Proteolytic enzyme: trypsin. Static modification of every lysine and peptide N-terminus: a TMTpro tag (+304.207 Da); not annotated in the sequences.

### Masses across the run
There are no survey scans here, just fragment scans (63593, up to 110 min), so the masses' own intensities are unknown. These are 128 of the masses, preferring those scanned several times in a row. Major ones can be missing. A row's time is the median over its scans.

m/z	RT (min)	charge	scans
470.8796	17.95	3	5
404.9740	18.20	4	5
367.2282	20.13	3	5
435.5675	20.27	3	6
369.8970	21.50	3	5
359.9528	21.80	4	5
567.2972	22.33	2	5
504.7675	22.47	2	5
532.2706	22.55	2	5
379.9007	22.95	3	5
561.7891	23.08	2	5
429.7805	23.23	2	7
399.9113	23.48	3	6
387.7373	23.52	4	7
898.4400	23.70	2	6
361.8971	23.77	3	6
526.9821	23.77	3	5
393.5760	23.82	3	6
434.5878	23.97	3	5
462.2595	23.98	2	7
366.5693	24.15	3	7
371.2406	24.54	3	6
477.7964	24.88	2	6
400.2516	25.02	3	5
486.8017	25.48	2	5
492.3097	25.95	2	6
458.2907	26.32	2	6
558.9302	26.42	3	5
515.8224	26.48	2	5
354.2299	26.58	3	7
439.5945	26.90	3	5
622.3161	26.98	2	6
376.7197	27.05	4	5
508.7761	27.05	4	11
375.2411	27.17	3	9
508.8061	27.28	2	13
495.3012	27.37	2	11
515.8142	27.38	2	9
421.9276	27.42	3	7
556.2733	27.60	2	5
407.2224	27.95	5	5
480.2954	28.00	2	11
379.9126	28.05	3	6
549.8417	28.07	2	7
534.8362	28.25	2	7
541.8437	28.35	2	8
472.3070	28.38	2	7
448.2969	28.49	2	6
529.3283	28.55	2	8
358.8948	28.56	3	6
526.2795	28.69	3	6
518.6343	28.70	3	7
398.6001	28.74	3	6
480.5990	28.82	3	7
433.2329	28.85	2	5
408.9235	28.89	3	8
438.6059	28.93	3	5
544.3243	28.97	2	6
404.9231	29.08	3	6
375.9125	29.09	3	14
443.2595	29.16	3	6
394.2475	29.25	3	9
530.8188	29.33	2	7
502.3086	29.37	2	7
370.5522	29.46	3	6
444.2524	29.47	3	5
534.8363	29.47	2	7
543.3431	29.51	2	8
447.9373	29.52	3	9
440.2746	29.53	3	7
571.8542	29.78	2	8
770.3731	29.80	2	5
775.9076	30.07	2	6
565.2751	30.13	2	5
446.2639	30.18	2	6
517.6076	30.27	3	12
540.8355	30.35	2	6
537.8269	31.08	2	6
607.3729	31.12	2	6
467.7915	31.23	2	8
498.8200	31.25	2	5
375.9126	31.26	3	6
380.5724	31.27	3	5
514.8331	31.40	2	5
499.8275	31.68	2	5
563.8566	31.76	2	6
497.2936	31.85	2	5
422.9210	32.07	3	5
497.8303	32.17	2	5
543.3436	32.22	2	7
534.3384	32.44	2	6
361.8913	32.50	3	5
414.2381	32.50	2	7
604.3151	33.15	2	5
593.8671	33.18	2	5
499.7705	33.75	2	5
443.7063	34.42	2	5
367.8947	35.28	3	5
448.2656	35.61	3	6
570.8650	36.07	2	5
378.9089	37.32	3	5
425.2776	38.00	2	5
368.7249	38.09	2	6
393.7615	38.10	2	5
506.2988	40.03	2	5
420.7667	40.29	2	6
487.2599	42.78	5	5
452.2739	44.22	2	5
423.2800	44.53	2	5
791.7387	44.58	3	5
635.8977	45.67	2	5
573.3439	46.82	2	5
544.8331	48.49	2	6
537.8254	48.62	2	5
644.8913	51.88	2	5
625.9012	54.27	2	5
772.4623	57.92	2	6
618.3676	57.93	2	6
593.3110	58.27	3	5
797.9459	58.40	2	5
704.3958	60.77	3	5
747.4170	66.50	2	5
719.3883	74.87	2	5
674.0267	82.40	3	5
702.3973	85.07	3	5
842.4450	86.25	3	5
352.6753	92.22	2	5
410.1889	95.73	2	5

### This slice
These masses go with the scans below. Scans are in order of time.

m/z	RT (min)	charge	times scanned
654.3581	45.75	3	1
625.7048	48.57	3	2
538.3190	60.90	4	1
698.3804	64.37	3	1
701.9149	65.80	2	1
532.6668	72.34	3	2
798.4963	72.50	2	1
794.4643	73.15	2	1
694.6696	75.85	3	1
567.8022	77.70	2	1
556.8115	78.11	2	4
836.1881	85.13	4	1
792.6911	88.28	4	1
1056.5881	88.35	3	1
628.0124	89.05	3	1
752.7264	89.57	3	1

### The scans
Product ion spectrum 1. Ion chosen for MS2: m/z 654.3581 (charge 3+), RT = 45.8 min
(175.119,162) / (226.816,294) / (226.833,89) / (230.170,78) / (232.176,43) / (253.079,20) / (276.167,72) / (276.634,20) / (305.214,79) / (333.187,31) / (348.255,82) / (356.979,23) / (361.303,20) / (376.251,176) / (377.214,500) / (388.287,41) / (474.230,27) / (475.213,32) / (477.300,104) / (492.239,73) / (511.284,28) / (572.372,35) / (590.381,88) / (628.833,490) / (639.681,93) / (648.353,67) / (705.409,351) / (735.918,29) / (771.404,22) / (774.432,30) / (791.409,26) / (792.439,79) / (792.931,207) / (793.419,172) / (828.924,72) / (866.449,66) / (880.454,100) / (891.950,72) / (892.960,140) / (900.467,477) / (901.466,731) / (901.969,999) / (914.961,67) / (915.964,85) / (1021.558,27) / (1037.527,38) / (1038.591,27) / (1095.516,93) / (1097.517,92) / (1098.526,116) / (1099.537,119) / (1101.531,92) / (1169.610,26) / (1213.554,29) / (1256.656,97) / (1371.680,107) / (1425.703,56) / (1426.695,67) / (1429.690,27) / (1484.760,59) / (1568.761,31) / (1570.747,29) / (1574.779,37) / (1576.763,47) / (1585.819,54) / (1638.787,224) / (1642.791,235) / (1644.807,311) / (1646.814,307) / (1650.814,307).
Ranking:
  ATIDSMNKDTTR (99%)
Explained peaks: {"175.119": "y1", "276.167": "y2", "305.214": "intact tag", "348.255": "a1", "376.251": "b1", "377.214": "y3", "474.230": "y4-H2O", "475.213": "y4-NH3", "477.300": "b2", "492.239": "y4", "511.284": "y6-NH3++", "572.372": "b3-H2O", "590.381": "b3", "628.833": "y8++", "648.353": "parent-H2O+++", "705.409": "b4", "774.432": "b5-H2O", "792.439": "b5", "792.931": "b9++", "793.419": "y11++", "1021.558": "y6-NH3", "1037.527": "b7", "1038.591": "y6", "1169.610": "y7", "1256.656": "y8", "1371.680": "y9", "1484.760": "y10", "1585.819": "y11"}

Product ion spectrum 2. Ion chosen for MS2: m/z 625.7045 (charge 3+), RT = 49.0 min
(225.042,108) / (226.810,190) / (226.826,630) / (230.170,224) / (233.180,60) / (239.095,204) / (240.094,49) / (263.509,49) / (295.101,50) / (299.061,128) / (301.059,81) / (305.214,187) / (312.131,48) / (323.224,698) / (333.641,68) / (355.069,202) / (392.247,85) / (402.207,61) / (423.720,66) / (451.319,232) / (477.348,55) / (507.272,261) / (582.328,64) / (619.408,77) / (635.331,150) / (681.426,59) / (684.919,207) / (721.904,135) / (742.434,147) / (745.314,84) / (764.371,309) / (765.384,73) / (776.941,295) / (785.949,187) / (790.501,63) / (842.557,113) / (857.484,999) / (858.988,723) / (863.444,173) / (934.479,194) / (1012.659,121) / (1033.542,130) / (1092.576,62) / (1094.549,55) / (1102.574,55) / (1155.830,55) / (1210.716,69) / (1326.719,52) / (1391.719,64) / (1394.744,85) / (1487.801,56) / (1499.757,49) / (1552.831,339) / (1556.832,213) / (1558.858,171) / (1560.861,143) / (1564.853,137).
Ranking:
  SNEDLEKK (35%)
  none of these (65%)
Explained peaks: {"305.214": "intact tag", "392.247": "b1", "451.319": "y1", "635.331": "b3", "742.434": "y7++", "863.444": "b5", "1012.659": "y3"}

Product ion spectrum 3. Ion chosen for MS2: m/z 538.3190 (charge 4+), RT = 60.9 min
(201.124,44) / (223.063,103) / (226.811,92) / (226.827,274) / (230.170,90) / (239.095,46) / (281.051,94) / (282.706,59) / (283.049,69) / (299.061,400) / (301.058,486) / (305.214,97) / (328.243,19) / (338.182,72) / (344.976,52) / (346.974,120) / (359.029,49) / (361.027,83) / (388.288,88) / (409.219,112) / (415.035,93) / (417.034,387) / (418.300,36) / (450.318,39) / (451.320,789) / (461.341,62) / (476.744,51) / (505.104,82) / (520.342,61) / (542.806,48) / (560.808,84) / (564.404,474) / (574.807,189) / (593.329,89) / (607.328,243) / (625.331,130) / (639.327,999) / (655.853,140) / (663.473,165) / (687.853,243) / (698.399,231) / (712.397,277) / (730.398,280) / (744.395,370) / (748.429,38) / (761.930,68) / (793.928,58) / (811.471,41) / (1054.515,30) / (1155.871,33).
Ranking:
  TGAM(ox)DRPVEPIVIK (98%)
Explained peaks: {"282.706": "y2++", "305.214": "intact tag", "451.320": "y1", "476.744": "b6++", "564.404": "y2", "574.807": "b8++", "639.327": "b9++", "663.473": "y3", "687.853": "b10++", "744.395": "b11++", "793.928": "b12++"}

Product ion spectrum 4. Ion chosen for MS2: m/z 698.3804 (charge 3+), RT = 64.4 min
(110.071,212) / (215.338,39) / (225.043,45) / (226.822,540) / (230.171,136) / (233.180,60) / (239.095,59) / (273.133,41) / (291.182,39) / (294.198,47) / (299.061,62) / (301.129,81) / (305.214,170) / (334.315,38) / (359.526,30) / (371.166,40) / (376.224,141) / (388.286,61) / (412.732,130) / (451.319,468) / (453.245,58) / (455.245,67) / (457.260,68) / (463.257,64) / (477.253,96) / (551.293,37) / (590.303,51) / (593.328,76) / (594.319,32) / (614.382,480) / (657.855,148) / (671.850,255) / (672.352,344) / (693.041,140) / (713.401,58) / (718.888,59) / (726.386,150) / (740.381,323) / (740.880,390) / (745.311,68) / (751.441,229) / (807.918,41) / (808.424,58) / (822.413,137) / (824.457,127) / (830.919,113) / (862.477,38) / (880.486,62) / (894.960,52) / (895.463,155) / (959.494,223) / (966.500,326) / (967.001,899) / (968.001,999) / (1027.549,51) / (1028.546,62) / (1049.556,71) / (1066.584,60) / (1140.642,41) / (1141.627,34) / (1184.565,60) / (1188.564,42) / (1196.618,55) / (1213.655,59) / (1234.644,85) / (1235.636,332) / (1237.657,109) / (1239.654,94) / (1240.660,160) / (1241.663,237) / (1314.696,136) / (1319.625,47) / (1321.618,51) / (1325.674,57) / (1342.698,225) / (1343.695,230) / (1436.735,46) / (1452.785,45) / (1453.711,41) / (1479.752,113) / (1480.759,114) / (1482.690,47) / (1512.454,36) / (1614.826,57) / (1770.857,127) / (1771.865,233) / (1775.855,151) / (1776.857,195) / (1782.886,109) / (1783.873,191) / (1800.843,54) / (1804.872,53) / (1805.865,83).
Ranking:
  TFRDELFEHYK (99%)
Explained peaks: {"110.071": "immonium H", "305.214": "intact tag", "376.224": "y3++", "412.732": "b4++", "451.319": "y1", "477.253": "b5++", "614.382": "y2", "671.850": "b8++", "672.352": "b8++ iso1", "740.381": "b9++", "740.880": "b9++ iso1", "751.441": "y3", "824.457": "b4", "862.477": "y4-H2O", "880.486": "y4", "1027.549": "y5", "1028.546": "y5 iso1", "1049.556": "b6-NH3", "1066.584": "b6", "1140.642": "y6", "1196.618": "b7-NH3", "1213.655": "b7", "1314.696": "a8", "1325.674": "b8-NH3", "1342.698": "b8", "1343.695": "b8 iso1", "1479.752": "b9", "1480.759": "b9 iso1"}

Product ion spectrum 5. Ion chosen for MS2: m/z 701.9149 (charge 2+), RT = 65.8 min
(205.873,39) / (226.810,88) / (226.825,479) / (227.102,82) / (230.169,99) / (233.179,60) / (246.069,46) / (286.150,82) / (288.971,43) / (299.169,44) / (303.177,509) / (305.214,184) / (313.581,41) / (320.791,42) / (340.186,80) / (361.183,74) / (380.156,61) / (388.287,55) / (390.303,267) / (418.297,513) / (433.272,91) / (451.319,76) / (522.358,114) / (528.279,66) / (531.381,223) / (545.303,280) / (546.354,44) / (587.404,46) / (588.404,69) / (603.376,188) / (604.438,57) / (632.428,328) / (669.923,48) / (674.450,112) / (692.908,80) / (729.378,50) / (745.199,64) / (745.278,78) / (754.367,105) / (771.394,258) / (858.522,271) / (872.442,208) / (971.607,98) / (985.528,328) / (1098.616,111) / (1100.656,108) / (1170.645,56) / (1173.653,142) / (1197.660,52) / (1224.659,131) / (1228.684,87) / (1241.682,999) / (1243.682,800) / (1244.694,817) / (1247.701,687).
Ranking:
  ILTPELEQR (99%)
Explained peaks: {"286.150": "y2-NH3", "303.177": "y2", "305.214": "intact tag", "340.186": "int PEL", "390.303": "a1", "418.297": "b1", "528.279": "y4-NH3", "531.381": "b2", "545.303": "y4", "604.438": "a3", "632.428": "b3", "692.908": "parent-H2O++", "754.367": "y6-NH3", "771.394": "y6", "858.522": "b5", "872.442": "y7", "971.607": "b6", "985.528": "y8", "1100.656": "b7"}

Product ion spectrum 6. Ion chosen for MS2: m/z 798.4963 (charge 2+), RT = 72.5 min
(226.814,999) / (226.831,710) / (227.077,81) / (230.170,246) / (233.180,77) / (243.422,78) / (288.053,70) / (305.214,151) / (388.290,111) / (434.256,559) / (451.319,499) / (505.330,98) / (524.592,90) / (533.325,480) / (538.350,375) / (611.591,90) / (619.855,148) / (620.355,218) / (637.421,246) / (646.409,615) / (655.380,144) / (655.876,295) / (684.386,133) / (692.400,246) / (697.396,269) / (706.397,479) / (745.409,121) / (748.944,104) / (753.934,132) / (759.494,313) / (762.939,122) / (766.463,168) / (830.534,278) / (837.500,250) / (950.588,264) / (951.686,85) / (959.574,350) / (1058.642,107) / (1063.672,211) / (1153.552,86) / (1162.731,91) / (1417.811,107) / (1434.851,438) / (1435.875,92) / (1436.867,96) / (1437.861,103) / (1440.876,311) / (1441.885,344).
Ranking:
  EVILAEVSK (99%)
Explained peaks: {"305.214": "intact tag", "434.256": "b1", "451.319": "y1", "505.330": "a2", "533.325": "b2", "538.350": "y2", "637.421": "y3", "646.409": "b3", "759.494": "b4", "766.463": "y4", "830.534": "b5", "837.500": "y5", "950.588": "y6", "959.574": "b6", "1058.642": "b7", "1063.672": "y7", "1162.731": "y8"}

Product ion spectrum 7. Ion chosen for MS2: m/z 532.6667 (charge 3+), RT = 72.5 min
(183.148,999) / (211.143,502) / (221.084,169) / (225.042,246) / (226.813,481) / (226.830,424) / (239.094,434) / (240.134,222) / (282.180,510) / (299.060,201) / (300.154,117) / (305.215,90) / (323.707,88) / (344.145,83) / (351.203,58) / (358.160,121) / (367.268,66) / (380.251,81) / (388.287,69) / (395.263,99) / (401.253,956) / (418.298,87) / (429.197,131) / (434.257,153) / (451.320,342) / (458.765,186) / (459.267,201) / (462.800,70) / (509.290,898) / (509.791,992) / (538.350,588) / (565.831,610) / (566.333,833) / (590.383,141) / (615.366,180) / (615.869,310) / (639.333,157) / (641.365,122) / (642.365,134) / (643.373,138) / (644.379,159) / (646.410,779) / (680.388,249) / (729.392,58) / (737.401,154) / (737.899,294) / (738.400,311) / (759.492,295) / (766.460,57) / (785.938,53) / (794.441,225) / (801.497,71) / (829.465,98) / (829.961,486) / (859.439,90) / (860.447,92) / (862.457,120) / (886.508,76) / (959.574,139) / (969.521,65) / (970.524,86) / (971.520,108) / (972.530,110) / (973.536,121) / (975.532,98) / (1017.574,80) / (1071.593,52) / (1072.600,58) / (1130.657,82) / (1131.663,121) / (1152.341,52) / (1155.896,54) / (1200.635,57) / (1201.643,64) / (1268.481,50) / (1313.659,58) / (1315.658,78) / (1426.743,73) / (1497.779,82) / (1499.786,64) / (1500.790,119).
Same neutral mass as scan 6, in a different charge state and at about the same time. Recurring here: that scan's b1, b3, b4, b6, y1, y2 and y4.
Ranking:
  EVILAEVSK (90%)
Explained peaks: {"305.215": "intact tag", "434.257": "b1", "451.320": "y1", "538.350": "y2", "646.410": "b3", "759.492": "b4", "766.460": "y4", "959.574": "b6"}

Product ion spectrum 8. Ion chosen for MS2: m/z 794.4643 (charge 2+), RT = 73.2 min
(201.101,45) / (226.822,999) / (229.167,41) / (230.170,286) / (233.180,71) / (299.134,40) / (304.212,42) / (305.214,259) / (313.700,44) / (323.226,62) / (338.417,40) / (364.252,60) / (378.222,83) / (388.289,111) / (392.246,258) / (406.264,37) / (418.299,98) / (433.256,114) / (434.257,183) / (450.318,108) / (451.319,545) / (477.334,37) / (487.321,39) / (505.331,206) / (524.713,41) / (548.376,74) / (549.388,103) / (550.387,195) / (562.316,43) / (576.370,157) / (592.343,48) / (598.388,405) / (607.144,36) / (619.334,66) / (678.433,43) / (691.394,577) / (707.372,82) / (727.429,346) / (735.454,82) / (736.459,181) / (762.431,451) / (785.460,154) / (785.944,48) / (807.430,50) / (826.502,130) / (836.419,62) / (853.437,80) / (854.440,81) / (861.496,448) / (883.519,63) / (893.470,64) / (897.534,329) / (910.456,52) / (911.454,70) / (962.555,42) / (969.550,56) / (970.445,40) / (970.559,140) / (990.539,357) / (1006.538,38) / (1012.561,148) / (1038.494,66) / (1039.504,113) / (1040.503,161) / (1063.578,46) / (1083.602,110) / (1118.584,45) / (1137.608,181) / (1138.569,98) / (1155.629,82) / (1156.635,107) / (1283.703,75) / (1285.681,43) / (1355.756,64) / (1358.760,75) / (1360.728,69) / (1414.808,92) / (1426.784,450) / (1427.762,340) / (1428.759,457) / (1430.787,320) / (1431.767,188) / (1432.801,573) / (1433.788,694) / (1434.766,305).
Ranking:
  SLADAVEFK (99%)
Explained peaks: {"305.214": "intact tag", "364.252": "a1", "392.246": "b1", "451.319": "y1", "477.334": "a2", "487.321": "b2-H2O", "505.331": "b2", "548.376": "a3", "576.370": "b3", "598.388": "y2", "691.394": "b4", "727.429": "y3", "762.431": "b5", "785.460": "parent-H2O++", "785.944": "parent-NH3++", "826.502": "y4", "861.496": "b6", "897.534": "y5", "990.539": "b7", "1012.561": "y6", "1083.602": "y7", "1137.608": "b8"}
Apparently also in the isolation window: EWSFGEVK (2+, m/z 795.44): y2 550.387, b3 707.372, b4 854.440, y5 883.519, b5 911.454, b6 1040.503, y7 1156.635

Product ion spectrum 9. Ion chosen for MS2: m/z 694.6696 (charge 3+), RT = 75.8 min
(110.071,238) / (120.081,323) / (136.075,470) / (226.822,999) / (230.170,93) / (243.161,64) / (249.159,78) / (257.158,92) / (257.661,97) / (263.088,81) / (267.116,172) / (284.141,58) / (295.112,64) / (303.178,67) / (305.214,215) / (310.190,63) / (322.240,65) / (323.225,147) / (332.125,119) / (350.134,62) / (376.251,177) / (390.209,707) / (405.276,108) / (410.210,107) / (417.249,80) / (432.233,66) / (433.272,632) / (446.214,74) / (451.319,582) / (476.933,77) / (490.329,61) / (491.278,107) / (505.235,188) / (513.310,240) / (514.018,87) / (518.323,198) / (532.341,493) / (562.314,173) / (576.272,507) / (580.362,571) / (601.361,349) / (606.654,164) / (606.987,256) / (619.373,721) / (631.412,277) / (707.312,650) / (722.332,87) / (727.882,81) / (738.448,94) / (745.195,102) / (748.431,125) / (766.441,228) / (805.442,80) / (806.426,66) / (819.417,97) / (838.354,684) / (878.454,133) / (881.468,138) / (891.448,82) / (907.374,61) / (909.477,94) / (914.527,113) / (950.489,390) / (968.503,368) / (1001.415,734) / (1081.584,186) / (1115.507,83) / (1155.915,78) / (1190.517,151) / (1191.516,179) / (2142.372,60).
Ranking:
  QVSFN(deam)SIYMMADSGAR (99%)
Explained peaks: {"120.081": "immonium F", "136.075": "immonium Y", "263.088": "int MM", "267.116": "int YM-CO", "295.112": "int YM", "303.178": "y3", "305.214": "intact tag", "332.125": "int SFN(deam)-H2O", "350.134": "int SFN(deam)", "390.209": "y4", "405.276": "a1", "433.272": "b1", "505.235": "y5", "532.341": "b2", "576.272": "y6", "601.361": "b3-H2O", "619.373": "b3", "707.312": "y7", "738.448": "a4", "748.431": "b4-H2O", "766.441": "b4", "838.354": "y8", "881.468": "b5", "950.489": "b6-H2O", "968.503": "b6", "1001.415": "y9", "1081.584": "b7"}

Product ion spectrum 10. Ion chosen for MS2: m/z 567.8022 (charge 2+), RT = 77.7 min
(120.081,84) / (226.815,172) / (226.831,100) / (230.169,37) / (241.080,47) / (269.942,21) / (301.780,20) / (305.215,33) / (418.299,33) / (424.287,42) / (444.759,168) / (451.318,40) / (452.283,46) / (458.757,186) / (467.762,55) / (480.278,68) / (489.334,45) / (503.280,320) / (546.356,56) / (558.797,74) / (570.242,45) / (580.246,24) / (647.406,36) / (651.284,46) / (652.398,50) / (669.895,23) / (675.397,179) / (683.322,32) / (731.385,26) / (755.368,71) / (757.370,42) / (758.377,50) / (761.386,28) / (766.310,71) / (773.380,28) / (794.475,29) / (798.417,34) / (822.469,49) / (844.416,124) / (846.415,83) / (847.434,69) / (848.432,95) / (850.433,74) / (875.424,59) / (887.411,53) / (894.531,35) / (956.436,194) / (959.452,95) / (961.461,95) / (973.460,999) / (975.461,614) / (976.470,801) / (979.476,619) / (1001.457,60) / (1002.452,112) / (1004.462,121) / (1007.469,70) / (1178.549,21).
Ranking:
  FISIEAE + a sodium ion in place of a proton (+21.982 Da) (site open) (30%)
  none of these (70%)
Explained peaks: {"120.081": "immonium F", "241.080": "y2", "305.215": "intact tag", "424.287": "a1", "452.283": "b1", "558.797": "parent-H2O++", "570.242": "y5", "652.398": "b3", "683.322": "y6", "894.531": "b5"}

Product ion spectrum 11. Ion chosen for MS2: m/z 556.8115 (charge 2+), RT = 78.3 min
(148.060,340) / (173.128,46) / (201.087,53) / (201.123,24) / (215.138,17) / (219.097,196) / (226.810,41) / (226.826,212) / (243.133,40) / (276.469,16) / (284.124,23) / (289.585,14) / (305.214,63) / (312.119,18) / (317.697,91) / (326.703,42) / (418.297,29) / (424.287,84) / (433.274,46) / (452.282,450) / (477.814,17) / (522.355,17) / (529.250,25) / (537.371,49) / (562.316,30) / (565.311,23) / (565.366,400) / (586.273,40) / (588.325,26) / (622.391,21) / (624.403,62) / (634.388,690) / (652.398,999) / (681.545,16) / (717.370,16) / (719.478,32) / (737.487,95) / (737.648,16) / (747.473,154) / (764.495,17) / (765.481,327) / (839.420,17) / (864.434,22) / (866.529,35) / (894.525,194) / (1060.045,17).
Ranking:
  FISIEAE (99%)
Explained peaks: {"148.060": "y1", "173.128": "int IS-CO", "201.087": "y2-H2O", "201.123": "int IS", "215.138": "int IE-CO", "219.097": "y2", "243.133": "int IE", "305.214": "intact tag", "424.287": "a1", "452.282": "b1", "537.371": "a2", "565.366": "b2", "624.403": "a3", "634.388": "b3-H2O", "652.398": "b3", "737.487": "a4", "747.473": "b4-H2O", "765.481": "b4", "866.529": "a5", "894.525": "b5"}

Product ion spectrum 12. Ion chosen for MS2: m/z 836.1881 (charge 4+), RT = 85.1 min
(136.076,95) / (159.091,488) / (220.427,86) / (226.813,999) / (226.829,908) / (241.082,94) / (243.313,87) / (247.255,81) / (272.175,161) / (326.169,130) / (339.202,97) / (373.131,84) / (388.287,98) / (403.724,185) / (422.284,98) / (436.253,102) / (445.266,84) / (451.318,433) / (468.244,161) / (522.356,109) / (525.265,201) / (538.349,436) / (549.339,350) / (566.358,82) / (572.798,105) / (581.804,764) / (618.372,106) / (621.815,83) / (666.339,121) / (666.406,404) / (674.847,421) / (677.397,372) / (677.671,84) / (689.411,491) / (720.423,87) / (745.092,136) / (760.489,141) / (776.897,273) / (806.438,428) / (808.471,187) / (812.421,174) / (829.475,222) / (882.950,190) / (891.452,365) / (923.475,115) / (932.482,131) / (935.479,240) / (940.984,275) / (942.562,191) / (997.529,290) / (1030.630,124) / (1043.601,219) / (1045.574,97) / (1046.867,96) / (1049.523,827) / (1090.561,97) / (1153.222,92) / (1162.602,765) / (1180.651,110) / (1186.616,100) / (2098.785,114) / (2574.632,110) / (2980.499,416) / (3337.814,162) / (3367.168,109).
Ranking:
  MLQEENIWIVGTAGEADHTLYQSK (99%)
Explained peaks: {"136.076": "immonium Y", "159.091": "immonium W", "373.131": "int EEN", "436.253": "b1", "451.318": "y1", "538.349": "y2", "549.339": "b2", "666.406": "y3", "677.397": "b3", "776.897": "y11++", "806.438": "b4", "812.421": "y12++", "829.475": "y4", "882.950": "y14-NH3++", "891.452": "y14++", "932.482": "y15-NH3++", "935.479": "b5", "940.984": "y15++", "942.562": "y5", "997.529": "y16++", "1043.601": "y6", "1049.523": "b6", "1090.561": "y17++", "1162.602": "b7", "1180.651": "y7"}

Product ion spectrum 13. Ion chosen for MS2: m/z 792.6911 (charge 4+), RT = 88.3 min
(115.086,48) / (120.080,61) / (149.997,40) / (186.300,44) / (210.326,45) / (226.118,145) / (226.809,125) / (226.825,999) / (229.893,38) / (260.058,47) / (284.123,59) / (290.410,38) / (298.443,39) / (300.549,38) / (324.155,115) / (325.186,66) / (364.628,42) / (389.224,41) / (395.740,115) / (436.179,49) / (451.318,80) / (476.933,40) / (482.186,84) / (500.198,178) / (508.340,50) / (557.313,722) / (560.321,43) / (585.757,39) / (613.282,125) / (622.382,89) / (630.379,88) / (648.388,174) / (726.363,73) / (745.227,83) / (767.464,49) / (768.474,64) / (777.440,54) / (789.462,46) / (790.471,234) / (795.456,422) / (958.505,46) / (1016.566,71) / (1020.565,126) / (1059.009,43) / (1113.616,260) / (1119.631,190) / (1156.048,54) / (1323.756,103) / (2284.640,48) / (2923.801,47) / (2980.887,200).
Ranking:
  ELTFPQVPGETDIIPLPPEPANKG (90%)
Explained peaks: {"120.080": "immonium F", "226.118": "int PQ", "284.123": "int PGE", "324.155": "int PPE", "325.186": "int PQV", "395.740": "y5++", "500.198": "int PGETD", "508.340": "y2", "557.313": "y8++", "613.282": "int PGETDI", "622.382": "y3", "630.379": "b3-H2O", "648.388": "b3", "767.464": "a4", "777.440": "b4-H2O", "790.471": "y5", "795.456": "b4", "1016.566": "y7", "1020.565": "b6", "1113.616": "y8", "1119.631": "b7", "1323.756": "y10"}

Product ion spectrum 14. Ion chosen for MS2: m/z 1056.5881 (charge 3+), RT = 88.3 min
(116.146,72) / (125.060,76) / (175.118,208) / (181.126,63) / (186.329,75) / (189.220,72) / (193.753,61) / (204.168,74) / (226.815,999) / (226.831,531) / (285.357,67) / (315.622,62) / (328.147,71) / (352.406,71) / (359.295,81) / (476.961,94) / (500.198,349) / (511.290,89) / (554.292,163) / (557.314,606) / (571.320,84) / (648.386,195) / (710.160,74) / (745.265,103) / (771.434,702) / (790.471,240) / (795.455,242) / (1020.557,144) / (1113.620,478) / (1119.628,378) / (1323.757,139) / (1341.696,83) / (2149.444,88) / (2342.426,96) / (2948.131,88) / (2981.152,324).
The same neutral mass as scan 13, in a different charge state and at about the same time. Recurring here: scan 13's b3, b4, b6, b7, y5, y8, y8++ and y10.
Ranking:
  ELTFPQVPGETDIIPLPPEPANKG (90%)
Explained peaks: {"500.198": "int PGETD", "557.314": "y8++", "648.386": "b3", "790.471": "y5", "795.455": "b4", "1020.557": "b6", "1113.620": "y8", "1119.628": "b7", "1323.757": "y10"}

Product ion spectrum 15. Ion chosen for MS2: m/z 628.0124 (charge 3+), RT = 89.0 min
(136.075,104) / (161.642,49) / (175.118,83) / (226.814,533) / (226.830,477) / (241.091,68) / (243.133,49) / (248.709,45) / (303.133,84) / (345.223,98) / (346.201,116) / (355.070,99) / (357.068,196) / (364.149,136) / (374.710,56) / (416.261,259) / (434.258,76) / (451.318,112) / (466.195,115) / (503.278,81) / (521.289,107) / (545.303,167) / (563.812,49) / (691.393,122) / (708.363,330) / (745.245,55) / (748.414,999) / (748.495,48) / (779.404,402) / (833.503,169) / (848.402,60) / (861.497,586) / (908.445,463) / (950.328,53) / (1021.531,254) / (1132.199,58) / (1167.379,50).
Ranking:
  Q(deam)SLGGLIEAYEAVAR (99%)
Explained peaks: {"136.075": "immonium Y", "175.118": "y1", "243.133": "int IE", "345.223": "y3", "364.149": "int EAY", "416.261": "y4", "434.258": "b1", "503.278": "b2-H2O", "521.289": "b2", "545.303": "y5", "691.393": "b4", "708.363": "y6", "748.414": "b5", "779.404": "y7", "833.503": "a6", "861.497": "b6", "908.445": "y8", "1021.531": "y9"}

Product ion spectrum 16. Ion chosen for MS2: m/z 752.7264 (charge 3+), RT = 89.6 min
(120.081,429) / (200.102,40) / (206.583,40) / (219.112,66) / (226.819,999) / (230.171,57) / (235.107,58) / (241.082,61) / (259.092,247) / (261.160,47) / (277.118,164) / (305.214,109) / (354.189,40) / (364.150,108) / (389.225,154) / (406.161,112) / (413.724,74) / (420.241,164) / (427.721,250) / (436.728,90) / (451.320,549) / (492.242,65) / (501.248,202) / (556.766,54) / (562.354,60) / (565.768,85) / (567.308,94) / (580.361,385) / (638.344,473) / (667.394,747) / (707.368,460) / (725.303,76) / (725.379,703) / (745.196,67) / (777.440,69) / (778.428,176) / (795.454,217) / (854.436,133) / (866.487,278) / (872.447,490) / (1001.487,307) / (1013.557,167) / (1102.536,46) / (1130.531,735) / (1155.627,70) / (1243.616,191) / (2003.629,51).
Ranking:
  DFASFEELFAQSEK (99%)
Explained peaks: {"120.081": "immonium F", "200.102": "int AQ", "219.112": "int FA", "235.107": "int SF", "241.082": "int EE-H2O", "259.092": "int EE", "261.160": "int LF", "277.118": "int FE", "305.214": "intact tag", "364.150": "int SFE", "389.225": "y4-H2O++", "406.161": "int FEE", "420.241": "b1", "451.320": "y1", "562.354": "y2-H2O", "567.308": "b2", "580.361": "y2", "638.344": "b3", "667.394": "y3", "707.368": "b4-H2O", "725.379": "b4", "777.440": "y4-H2O", "778.428": "y4-NH3", "795.454": "y4", "854.436": "b5-H2O", "866.487": "y5", "872.447": "b5", "1001.487": "b6", "1013.557": "y6", "1102.536": "a7", "1130.531": "b7", "1243.616": "b8"}

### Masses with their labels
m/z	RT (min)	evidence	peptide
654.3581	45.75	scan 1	ATIDSMNKDTTR
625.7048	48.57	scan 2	SNEDLEKK (only a guess)
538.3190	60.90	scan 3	TGAM(ox)DRPVEPIVIK
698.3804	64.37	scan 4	TFRDELFEHYK
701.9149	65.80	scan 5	ILTPELEQR
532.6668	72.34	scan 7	EVILAEVSK
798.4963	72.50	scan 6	EVILAEVSK
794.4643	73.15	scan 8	SLADAVEFK
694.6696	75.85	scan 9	QVSFN(deam)SIYMMADSGAR
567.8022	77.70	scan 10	FISIEAE + a sodium ion in place of a proton (+21.982 Da) (site open) (only a guess)
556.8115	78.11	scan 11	FISIEAE
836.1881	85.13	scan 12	MLQEENIWIVGTAGEADHTLYQSK
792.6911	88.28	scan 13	ELTFPQVPGETDIIPLPPEPANKG
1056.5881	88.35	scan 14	ELTFPQVPGETDIIPLPPEPANKG
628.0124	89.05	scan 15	Q(deam)SLGGLIEAYEAVAR
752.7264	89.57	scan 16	DFASFEELFAQSEK